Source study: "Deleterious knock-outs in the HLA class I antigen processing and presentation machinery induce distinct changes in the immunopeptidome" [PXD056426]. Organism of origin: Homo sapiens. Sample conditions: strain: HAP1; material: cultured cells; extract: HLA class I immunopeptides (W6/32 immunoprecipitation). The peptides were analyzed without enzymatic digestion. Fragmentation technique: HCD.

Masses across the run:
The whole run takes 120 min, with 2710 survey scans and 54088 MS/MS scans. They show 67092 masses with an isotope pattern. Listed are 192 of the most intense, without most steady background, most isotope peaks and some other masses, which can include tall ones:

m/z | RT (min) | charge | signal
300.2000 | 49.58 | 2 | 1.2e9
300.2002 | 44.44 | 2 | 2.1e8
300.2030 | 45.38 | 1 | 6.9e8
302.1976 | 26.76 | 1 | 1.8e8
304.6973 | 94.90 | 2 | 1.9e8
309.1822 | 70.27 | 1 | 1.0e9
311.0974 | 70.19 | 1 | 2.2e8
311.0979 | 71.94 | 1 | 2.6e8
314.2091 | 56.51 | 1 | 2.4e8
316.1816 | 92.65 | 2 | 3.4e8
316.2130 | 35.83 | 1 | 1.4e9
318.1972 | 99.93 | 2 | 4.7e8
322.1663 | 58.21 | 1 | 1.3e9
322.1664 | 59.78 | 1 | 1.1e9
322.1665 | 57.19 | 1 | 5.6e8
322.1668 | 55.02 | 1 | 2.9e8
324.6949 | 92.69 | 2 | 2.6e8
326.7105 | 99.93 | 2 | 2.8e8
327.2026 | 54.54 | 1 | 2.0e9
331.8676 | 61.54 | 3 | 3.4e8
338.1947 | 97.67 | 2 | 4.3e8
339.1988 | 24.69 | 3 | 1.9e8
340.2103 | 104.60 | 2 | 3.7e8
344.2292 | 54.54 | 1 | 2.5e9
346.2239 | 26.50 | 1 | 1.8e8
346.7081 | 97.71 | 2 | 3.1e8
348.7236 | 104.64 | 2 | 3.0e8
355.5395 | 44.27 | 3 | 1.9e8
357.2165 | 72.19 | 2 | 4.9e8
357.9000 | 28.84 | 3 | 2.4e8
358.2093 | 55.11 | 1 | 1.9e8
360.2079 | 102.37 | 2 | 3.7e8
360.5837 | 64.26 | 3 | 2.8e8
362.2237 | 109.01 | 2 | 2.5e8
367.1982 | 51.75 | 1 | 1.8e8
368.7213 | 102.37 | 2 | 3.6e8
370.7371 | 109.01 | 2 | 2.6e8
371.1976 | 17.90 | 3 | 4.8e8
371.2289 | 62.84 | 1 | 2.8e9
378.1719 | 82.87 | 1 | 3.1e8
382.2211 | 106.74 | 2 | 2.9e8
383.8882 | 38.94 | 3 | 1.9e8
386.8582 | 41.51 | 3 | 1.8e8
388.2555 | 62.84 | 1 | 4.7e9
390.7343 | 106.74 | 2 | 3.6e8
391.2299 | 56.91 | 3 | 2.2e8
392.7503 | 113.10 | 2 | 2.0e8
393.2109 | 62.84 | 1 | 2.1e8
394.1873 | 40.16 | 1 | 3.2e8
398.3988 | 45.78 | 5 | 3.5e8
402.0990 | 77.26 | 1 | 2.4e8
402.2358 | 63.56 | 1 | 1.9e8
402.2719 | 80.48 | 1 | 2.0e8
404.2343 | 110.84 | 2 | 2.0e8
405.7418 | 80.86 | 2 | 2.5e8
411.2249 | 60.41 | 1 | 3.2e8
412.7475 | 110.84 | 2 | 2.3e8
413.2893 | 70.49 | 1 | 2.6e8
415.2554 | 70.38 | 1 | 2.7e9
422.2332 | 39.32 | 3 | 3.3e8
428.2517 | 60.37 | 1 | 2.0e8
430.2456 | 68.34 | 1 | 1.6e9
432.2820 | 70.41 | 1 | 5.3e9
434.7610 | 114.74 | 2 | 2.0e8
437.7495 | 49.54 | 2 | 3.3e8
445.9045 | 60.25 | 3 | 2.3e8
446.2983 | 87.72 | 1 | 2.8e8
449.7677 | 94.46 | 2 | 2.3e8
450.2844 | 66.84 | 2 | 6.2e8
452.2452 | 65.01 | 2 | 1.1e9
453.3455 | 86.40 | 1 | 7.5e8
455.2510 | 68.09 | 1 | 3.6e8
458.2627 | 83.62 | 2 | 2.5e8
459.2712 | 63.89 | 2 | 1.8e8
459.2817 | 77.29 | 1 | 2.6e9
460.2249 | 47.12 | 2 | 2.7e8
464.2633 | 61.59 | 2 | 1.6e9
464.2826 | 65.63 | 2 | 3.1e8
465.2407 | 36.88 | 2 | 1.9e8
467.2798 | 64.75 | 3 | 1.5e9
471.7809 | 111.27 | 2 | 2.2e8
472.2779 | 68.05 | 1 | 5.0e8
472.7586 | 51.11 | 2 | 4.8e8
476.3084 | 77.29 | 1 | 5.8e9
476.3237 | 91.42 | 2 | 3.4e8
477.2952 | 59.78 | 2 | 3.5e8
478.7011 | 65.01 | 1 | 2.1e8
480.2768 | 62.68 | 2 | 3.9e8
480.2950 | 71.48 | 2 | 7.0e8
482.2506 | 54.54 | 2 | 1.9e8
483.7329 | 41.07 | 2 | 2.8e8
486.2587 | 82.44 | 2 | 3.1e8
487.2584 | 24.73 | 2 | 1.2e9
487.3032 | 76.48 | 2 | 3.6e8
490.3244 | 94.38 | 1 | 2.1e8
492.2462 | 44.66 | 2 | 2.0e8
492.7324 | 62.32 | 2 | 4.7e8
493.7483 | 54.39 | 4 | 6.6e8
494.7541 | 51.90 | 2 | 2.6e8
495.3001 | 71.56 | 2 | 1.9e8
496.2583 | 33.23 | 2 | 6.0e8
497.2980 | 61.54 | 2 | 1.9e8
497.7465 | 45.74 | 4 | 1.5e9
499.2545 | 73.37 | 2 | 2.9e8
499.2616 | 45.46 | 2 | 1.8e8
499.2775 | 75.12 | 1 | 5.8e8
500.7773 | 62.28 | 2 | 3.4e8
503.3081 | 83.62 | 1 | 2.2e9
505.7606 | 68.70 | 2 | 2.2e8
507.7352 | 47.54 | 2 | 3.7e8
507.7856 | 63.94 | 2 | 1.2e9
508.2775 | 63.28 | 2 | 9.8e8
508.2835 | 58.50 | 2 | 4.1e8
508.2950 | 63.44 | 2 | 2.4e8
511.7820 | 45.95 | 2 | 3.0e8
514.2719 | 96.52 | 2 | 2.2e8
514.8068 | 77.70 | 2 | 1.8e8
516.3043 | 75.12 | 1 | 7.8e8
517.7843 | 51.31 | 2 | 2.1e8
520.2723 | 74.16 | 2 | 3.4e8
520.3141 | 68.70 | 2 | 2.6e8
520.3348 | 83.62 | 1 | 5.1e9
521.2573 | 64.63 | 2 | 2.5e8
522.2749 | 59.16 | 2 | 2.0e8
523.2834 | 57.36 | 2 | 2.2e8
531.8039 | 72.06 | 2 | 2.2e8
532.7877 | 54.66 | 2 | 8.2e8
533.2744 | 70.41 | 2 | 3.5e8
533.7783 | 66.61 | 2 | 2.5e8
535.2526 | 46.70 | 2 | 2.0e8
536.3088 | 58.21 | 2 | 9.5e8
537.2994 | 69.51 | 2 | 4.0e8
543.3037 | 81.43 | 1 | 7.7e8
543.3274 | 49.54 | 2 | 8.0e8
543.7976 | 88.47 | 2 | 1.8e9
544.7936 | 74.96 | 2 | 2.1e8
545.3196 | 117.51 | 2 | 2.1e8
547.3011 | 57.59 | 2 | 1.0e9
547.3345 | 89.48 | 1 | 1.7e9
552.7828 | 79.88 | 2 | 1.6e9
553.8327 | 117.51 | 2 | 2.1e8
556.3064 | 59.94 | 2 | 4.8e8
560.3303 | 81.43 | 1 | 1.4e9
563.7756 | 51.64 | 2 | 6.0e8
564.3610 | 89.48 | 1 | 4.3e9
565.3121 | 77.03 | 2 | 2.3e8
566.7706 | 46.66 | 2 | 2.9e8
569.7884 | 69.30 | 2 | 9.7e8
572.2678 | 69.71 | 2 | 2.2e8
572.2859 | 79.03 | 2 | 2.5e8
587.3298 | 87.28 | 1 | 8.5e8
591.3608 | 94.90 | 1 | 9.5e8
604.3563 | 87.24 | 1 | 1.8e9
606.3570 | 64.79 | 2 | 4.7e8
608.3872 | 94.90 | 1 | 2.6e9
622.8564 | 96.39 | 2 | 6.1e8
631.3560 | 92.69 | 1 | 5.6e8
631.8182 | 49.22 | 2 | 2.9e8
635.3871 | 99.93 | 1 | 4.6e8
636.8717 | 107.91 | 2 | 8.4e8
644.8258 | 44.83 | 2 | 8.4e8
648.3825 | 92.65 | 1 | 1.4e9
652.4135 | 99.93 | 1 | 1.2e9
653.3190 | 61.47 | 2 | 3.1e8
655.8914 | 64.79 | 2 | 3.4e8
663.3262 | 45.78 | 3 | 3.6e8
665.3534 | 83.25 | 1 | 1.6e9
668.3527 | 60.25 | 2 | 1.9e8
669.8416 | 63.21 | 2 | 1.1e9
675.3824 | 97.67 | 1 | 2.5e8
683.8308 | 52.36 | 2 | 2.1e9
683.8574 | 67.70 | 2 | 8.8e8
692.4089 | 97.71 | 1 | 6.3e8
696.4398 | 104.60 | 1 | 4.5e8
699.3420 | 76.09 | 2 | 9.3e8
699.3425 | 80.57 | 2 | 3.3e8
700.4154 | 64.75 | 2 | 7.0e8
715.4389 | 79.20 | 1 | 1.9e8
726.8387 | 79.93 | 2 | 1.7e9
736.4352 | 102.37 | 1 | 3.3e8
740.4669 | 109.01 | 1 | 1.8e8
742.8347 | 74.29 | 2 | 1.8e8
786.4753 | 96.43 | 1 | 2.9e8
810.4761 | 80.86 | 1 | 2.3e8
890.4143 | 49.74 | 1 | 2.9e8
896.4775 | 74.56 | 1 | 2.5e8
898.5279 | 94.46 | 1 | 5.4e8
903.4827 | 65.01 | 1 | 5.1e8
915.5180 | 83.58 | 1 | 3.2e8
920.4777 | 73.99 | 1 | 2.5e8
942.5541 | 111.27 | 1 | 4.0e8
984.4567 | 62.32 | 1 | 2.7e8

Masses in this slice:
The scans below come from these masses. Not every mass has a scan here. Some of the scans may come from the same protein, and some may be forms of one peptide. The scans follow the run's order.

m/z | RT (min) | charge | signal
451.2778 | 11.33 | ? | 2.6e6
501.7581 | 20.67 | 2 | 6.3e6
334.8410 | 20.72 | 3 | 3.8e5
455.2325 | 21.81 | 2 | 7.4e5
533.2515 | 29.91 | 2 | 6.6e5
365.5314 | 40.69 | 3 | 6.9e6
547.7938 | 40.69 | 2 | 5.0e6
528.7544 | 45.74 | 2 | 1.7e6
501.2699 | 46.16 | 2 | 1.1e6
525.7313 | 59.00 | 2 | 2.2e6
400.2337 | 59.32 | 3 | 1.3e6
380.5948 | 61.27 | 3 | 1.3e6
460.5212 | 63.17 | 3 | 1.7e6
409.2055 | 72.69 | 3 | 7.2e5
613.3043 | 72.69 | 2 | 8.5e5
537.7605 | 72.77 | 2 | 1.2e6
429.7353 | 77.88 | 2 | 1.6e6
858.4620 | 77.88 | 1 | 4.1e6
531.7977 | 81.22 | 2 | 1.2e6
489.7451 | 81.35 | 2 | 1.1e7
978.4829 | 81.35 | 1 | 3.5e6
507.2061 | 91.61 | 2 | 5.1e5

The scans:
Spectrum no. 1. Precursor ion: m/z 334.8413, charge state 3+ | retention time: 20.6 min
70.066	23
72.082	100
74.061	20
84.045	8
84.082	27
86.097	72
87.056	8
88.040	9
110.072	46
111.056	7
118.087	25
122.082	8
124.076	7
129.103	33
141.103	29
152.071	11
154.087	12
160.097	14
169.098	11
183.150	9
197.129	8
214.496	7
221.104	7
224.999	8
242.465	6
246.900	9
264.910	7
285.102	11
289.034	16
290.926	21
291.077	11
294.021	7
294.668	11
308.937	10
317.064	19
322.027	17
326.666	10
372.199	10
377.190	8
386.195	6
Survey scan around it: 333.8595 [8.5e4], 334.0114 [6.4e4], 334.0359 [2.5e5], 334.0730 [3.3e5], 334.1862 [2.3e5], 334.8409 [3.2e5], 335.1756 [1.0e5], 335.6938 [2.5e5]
Candidate: HM(+15.99)SGKLTNV
Posterior probability: 90%
From: Proline-rich protein 11 (PRR11, Q96HE9)
Interpreted peaks: imm(V) 72.082; imm(T) 74.061; imm(K-NH3) 84.082; imm(L/I) 86.097; imm(N) 87.056; imm(H) 110.072; y1 118.087; b2-CH4SO 221.104; b2 285.102; b6-H2O++ 326.666; b7-H2O++ 377.190; b7++ 386.195

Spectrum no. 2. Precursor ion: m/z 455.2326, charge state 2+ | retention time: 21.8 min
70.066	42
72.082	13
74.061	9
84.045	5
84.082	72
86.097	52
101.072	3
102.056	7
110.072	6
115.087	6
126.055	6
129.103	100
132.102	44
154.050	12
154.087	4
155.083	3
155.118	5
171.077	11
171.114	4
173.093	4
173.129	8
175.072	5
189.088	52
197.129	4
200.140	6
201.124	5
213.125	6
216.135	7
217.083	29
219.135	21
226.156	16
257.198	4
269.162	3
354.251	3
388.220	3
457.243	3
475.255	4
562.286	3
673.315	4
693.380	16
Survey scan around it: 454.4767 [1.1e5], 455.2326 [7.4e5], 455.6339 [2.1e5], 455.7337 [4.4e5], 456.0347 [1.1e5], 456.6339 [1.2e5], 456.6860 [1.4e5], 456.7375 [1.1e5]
Candidate: TSVSQTSSL
Posterior probability: 50%
Competing matches: SESKATSSL (confidence 10%); anything else (confidence 40%)
Another sequence also explains some of the peaks.
Interpreted peaks (top candidate): imm(V) 72.082; a1 74.061; imm(Q-NH3) 84.045; imm(L/I) 86.097; imm(Q) 101.072; y1 132.102; b2-H2O 171.077; b2 189.088; y2-H2O 201.124; y2 219.135; b7-H2O 673.315

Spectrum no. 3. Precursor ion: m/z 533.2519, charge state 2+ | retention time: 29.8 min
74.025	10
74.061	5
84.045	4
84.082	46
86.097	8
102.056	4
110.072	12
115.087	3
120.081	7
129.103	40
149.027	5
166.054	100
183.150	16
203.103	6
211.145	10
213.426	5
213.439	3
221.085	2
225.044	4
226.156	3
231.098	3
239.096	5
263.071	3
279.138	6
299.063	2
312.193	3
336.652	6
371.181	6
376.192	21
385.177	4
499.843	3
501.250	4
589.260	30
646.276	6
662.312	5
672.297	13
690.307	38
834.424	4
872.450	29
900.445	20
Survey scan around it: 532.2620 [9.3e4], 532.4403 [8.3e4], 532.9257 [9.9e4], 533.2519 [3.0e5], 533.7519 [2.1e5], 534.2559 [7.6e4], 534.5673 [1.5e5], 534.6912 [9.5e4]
Candidate: RETSDTPIM(+15.99)
Posterior probability: 99%
From: M-phase phosphoprotein 9 (MPHOSPH9, Q99550)
Interpreted peaks: imm(T) 74.061; imm(E-H2O) 84.045; imm(L/I) 86.097; imm(E) 102.056; y1 166.054; PI-CO internal 183.150; ET-CO internal 203.103; PI internal 211.145; ET internal 231.098; y2 279.138; y3-CH4SO 312.193; b6-H2O++ 336.652; y3 376.192; b7-H2O++ 385.177; prec-CH4SO++ 501.250; b5 589.260; a6 662.312; b6-H2O 672.297; b6 690.307; a8 872.450; b8 900.445

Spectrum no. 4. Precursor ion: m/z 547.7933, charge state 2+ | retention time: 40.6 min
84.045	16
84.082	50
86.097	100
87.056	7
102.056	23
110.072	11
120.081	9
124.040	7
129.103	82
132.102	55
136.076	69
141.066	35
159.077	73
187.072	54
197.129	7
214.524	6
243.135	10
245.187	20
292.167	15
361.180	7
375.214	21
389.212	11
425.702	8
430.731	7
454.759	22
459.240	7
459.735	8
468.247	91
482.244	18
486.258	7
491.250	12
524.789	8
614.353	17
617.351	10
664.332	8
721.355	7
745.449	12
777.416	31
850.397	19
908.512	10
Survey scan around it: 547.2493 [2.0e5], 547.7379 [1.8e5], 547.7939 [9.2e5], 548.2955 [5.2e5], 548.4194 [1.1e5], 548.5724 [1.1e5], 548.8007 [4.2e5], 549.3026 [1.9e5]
Candidate: GEYKKDELL
Posterior probability: 99%
From: Poly [ADP-ribose] polymerase tankyrase-1 (TNKS, O95271) (or a close relative)
Interpreted peaks: imm(E-H2O) 84.045; imm(K-NH3) 84.082; imm(L/I) 86.097; imm(E) 102.056; y1 132.102; imm(Y) 136.076; a2 159.077; b2 187.072; EL internal 243.135; y2 245.187; YK internal 292.167; b6++ 361.180; b7++ 425.702; y7++ 454.759; b8++ 482.244; KDEL internal 486.258; y5 617.351; b6 721.355; y6 745.449; b7 850.397; y7 908.512

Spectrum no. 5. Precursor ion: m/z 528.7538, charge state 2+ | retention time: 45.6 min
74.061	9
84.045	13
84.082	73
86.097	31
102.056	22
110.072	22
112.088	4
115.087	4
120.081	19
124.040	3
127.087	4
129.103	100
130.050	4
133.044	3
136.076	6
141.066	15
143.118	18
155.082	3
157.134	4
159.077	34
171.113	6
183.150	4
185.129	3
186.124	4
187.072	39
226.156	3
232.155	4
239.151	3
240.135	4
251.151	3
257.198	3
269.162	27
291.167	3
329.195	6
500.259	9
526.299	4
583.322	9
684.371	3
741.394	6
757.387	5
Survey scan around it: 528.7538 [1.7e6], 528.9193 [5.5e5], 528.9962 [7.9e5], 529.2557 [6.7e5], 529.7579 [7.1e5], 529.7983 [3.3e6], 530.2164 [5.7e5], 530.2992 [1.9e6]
Candidate: GEEGTGGTVHL
Posterior probability: 99%
From: Protein fuzzy homolog (FUZ, Q9BT04)
Interpreted peaks: imm(T) 74.061; imm(E-H2O) 84.045; imm(L/I) 86.097; imm(E) 102.056; imm(H) 110.072; a2 159.077; b2 187.072; y2-H2O 251.151; y2 269.162; y5 526.299; y6 583.322; y7 684.371; y8 741.394

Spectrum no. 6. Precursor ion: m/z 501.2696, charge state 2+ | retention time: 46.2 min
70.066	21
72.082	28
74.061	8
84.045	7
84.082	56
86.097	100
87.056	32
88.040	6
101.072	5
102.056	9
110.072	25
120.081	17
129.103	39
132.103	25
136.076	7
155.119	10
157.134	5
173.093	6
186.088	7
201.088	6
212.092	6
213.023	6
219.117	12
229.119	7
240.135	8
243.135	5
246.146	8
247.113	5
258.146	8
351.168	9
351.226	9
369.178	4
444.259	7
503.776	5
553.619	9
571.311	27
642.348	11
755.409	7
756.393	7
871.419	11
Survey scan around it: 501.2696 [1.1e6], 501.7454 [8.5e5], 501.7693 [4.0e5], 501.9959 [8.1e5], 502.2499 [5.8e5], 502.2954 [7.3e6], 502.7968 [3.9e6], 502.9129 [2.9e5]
Candidate: KEELAANNL
Posterior probability: 99%
From: Protein BEX4 (BEX4, Q9NWD9)
Interpreted peaks: imm(E-H2O) 84.045; imm(K-NH3) 84.082; imm(L/I) 86.097; imm(N) 87.056; imm(E) 102.056; y1 132.103; y2-NH3 229.119; b2-H2O 240.135; y2 246.146; b2 258.146; b3-H2O 369.178; b5 571.311; b6 642.348; b7 756.393

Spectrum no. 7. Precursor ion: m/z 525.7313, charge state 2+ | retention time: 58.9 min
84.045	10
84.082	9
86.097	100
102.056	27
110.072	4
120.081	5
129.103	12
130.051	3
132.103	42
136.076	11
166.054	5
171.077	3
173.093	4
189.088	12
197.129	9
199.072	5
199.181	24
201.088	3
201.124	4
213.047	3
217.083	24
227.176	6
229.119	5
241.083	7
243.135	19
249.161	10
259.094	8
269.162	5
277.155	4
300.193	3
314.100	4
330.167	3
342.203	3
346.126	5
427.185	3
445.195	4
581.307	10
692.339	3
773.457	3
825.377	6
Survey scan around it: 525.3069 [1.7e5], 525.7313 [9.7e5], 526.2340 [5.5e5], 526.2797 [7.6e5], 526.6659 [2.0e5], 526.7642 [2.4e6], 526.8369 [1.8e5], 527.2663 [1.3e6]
Candidate: SEIDSEEEL
Posterior probability: 98%
From: DNA replication licensing factor MCM6 (MCM6, Q14566)
Interpreted peaks: imm(E-H2O) 84.045; imm(L/I) 86.097; imm(E) 102.056; y1 132.103; a2 189.088; b2-H2O 199.072; ID-CO internal 201.124; b2 217.083; ID internal 229.119; EE-H2O internal 241.083; y2-H2O 243.135; EE internal 259.094; b3 330.167; SEE internal 346.126; b4-H2O 427.185; b4 445.195

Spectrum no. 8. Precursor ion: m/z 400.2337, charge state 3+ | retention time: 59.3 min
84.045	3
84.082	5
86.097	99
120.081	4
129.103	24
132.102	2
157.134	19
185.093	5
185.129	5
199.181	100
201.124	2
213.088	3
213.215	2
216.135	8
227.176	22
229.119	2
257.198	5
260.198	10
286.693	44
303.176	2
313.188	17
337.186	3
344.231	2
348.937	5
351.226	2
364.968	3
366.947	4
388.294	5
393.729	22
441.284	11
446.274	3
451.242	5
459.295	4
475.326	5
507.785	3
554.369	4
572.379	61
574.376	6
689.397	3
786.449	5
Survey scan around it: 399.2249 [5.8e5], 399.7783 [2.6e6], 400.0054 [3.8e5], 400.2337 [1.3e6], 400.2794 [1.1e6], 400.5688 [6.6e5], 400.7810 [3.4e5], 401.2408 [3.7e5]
Candidate: ALLDPDKGTRL
Posterior probability: 99%
From: Protein DOP1B (DOP1B, Q9Y3R5)
Interpreted peaks: imm(K-NH3) 84.082; imm(L/I) 86.097; y1 132.102; a2 157.134; b2 185.129; y7++ 393.729; y4 446.274; y8++ 451.242; y9++ 507.785; y5 574.376; y6 689.397; y7 786.449

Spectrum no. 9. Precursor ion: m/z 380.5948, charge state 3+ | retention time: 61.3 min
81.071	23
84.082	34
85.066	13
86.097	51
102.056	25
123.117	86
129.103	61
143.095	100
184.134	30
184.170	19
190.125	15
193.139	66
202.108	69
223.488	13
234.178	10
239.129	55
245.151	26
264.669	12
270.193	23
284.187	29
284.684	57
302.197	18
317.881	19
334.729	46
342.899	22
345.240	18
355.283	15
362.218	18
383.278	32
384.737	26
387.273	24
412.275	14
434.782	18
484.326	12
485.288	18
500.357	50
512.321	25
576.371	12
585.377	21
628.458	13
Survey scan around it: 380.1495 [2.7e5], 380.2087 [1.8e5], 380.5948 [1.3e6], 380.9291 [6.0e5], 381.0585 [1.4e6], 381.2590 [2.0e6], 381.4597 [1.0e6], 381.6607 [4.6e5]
Candidate: RLLEKIRVL
Posterior probability: 99%
From: Centrosomal protein of 55 kDa (CEP55, Q53EZ4)
Interpreted peaks: imm(K-NH3) 84.082; imm(L/I) 86.097; imm(E) 102.056; b2 270.193; a3 355.283; b3 383.278; y3 387.273; a4 484.326; y4 500.357; b4 512.321; y5 628.458

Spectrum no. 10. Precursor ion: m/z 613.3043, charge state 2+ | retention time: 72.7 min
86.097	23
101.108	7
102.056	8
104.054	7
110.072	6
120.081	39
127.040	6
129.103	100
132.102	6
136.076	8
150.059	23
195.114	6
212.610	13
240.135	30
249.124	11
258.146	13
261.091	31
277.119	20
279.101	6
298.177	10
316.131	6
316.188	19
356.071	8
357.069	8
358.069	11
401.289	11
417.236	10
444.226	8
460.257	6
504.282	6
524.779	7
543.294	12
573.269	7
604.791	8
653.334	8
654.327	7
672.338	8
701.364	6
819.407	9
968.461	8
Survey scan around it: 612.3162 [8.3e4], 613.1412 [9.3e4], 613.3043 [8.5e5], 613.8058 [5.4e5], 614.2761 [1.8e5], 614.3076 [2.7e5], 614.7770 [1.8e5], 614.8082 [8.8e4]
Candidate: KEWEKVFEM
Posterior probability: 99%
From: DNA replication licensing factor MCM6 (MCM6, Q14566)
Interpreted peaks: a1 101.108; imm(E) 102.056; imm(M) 104.054; imm(F) 120.081; y1 150.059; b2-H2O 240.135; b2 258.146; y2-H2O 261.091; y2 279.101; b3 444.226; EKVF internal 504.282; WEKV internal 543.294; b4 573.269; prec-NH3++ 604.791; y5 653.334; b5 701.364; y7 968.461

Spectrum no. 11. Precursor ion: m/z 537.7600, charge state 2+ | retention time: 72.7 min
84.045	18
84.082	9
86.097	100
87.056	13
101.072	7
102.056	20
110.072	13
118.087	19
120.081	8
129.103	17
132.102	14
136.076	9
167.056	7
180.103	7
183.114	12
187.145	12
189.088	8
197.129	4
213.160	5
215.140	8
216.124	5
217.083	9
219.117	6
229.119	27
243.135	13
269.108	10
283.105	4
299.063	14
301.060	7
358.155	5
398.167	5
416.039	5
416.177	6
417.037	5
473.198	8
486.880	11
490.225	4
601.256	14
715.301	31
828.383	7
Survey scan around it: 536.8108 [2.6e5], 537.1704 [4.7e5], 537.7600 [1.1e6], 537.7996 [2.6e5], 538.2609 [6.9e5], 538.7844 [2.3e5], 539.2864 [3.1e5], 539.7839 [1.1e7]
Candidate: HMFGQNLEV
Posterior probability: 99%
From: Protein fuzzy homolog (FUZ, Q9BT04)
Interpreted peaks: imm(E-H2O) 84.045; imm(L/I) 86.097; imm(N) 87.056; imm(Q) 101.072; imm(E) 102.056; imm(H) 110.072; y1 118.087; imm(F) 120.081; LE-CO internal 215.140; y2-H2O 229.119; LE internal 243.135; b2 269.108; b6++ 358.155; b3-H2O 398.167; b3 416.177; b4 473.198; b5 601.256; b6 715.301; b7 828.383

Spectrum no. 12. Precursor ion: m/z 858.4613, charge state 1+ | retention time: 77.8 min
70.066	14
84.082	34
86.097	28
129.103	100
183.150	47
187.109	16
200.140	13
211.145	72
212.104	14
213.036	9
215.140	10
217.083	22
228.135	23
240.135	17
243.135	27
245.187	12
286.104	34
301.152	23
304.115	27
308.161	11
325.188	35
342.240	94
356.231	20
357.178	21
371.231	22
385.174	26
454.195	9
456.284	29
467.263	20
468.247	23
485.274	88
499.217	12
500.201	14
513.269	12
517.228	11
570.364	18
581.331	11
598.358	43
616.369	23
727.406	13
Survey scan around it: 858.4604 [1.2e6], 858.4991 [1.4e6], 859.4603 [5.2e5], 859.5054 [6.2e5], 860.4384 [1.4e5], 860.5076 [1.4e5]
Candidate: SESVNPIL
Posterior probability: 99%
From: Abnormal spindle-like microcephaly-associated protein (ASPM, Q8IZT6)
Interpreted peaks: imm(P) 70.066; imm(L/I) 86.097; b2 217.083; y2 245.187; SVN internal 301.152; b3 304.115; NPI internal 325.188; y3 342.240; b4-H2O 385.174; y4 456.284; b5-H2O 499.217; b5-NH3 500.201; b5 517.228

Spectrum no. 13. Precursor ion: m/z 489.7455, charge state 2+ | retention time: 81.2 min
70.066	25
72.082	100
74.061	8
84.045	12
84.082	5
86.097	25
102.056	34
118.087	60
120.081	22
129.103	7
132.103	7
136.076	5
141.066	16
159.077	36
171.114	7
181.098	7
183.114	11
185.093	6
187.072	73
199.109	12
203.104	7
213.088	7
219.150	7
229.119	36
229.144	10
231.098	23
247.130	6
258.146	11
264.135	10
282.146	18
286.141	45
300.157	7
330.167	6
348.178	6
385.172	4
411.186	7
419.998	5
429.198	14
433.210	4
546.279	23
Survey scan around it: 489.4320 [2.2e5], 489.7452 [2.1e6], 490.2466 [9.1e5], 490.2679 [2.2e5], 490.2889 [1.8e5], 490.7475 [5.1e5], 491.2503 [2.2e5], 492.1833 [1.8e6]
Candidate: GEVFPTTEV
Posterior probability: 99%
From: NBAS subunit of NRZ tethering complex (NBAS, A2RRP1)
Interpreted peaks: imm(P) 70.066; imm(V) 72.082; imm(T) 74.061; imm(E-H2O) 84.045; imm(E) 102.056; y1 118.087; imm(F) 120.081; a2 159.077; PT-CO internal 171.114; PT-H2O internal 181.098; TT-H2O internal 185.093; b2 187.072; PT internal 199.109; TT internal 203.104; TE-H2O internal 213.088; y2-H2O 229.119; TE internal 231.098; y2 247.130; a3 258.146; PTT-H2O internal 282.146; b3 286.141; PTT internal 300.157; y3-H2O 330.167; y3 348.178; PTTE internal 429.198; b4 433.210; y5 546.279

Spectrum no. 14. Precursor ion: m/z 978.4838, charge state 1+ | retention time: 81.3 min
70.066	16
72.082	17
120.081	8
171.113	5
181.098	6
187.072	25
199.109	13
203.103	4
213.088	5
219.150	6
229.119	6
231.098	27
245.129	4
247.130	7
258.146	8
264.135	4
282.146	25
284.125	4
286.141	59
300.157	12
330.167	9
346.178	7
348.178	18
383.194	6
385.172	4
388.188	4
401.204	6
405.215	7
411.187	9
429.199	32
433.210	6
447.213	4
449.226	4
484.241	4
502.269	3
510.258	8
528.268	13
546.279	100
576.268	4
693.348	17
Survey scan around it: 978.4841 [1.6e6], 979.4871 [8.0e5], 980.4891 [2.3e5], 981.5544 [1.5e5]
The same neutral mass as scan 13, at another charge and at about the same time. Recurring here: that scan's b2, b3, b4, y2, y3 and y5.
Candidate: GEVFPTTEV
Posterior probability: 99%
From: NBAS subunit of NRZ tethering complex (NBAS, A2RRP1)
Interpreted peaks: imm(P) 70.066; imm(V) 72.082; imm(F) 120.081; PT-CO internal 171.113; PT-H2O internal 181.098; b2 187.072; PT internal 199.109; TT internal 203.103; TE-H2O internal 213.088; y2-H2O 229.119; TE internal 231.098; FP internal 245.129; y2 247.130; a3 258.146; PTT-H2O internal 282.146; b3 286.141; PTT internal 300.157; y3-H2O 330.167; FPT internal 346.178; y3 348.178; a4 405.215; PTTE internal 429.199; b4 433.210; y4 449.226; y5-H2O 528.268; y5 546.279; y6 693.348

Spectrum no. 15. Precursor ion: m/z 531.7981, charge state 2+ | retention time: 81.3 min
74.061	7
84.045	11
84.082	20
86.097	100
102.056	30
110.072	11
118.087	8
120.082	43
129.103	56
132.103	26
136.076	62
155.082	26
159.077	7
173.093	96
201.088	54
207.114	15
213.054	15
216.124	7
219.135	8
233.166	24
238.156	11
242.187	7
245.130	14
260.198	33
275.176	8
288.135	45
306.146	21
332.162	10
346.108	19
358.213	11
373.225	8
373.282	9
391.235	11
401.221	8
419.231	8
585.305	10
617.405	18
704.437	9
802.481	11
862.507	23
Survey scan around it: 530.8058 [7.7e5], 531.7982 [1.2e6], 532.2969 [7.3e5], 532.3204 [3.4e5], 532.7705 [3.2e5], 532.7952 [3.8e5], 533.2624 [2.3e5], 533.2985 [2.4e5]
Candidate: AEGTSPFIKL
Posterior probability: 99%
From: Non-receptor tyrosine-protein kinase TYK2 (TYK2, P29597)
Interpreted peaks: imm(T) 74.061; imm(E-H2O) 84.045; imm(K-NH3) 84.082; imm(L/I) 86.097; imm(E) 102.056; imm(F) 120.082; y1 132.103; GT internal 159.077; a2 173.093; b2 201.088; y2-H2O 242.187; PF internal 245.130; y2 260.198; SPF internal 332.162; PFI internal 358.213; y3 373.282; y5 617.405; y6 704.437; y8 862.507

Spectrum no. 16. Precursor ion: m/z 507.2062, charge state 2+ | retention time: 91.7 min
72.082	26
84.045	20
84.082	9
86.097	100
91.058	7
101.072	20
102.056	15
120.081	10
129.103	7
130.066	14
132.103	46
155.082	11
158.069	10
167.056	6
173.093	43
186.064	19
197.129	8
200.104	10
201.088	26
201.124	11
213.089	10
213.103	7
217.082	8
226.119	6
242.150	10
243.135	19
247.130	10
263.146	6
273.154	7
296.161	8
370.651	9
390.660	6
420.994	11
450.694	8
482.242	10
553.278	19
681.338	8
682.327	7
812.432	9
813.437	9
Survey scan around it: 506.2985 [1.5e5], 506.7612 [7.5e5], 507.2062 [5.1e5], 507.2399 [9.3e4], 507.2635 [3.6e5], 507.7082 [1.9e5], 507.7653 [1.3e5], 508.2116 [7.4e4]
Candidate: not identified

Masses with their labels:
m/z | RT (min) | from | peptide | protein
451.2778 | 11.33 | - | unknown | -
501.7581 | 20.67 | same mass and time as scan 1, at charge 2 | HM(+15.99)SGKLTNV | PRR11
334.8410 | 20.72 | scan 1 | HM(+15.99)SGKLTNV | PRR11
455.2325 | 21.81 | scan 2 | TSVSQTSSL (only a guess) | -
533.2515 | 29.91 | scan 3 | RETSDTPIM(+15.99) | MPHOSPH9
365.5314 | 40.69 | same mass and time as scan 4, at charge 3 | GEYKKDELL | TNKS (or a close relative)
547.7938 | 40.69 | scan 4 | GEYKKDELL | TNKS (or a close relative)
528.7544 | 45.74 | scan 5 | GEEGTGGTVHL | FUZ
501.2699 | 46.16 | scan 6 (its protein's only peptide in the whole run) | KEELAANNL | BEX4 (rests on one peptide)
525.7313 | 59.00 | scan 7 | SEIDSEEEL | MCM6
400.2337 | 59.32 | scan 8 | ALLDPDKGTRL | DOP1B
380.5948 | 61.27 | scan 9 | RLLEKIRVL | CEP55
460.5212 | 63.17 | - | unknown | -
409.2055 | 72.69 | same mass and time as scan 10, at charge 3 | KEWEKVFEM | MCM6
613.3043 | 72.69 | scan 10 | KEWEKVFEM | MCM6
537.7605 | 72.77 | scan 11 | HMFGQNLEV | FUZ
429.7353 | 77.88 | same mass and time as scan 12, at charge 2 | SESVNPIL | ASPM
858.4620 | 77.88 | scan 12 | SESVNPIL | ASPM
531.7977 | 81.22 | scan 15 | AEGTSPFIKL | TYK2
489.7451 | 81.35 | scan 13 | GEVFPTTEV | NBAS
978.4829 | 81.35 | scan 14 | GEVFPTTEV | NBAS
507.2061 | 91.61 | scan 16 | unknown | -

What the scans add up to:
- Scans 5 and 11: 2 peptides of Protein fuzzy homolog (FUZ, Q9BT04). These scans cover residues 2-12 and 50-58 of its 418 residues.
- Scans 7 and 10: 2 peptides of DNA replication licensing factor MCM6 (MCM6, Q14566). These scans cover residues 332-340 and 758-766 of its 821 residues.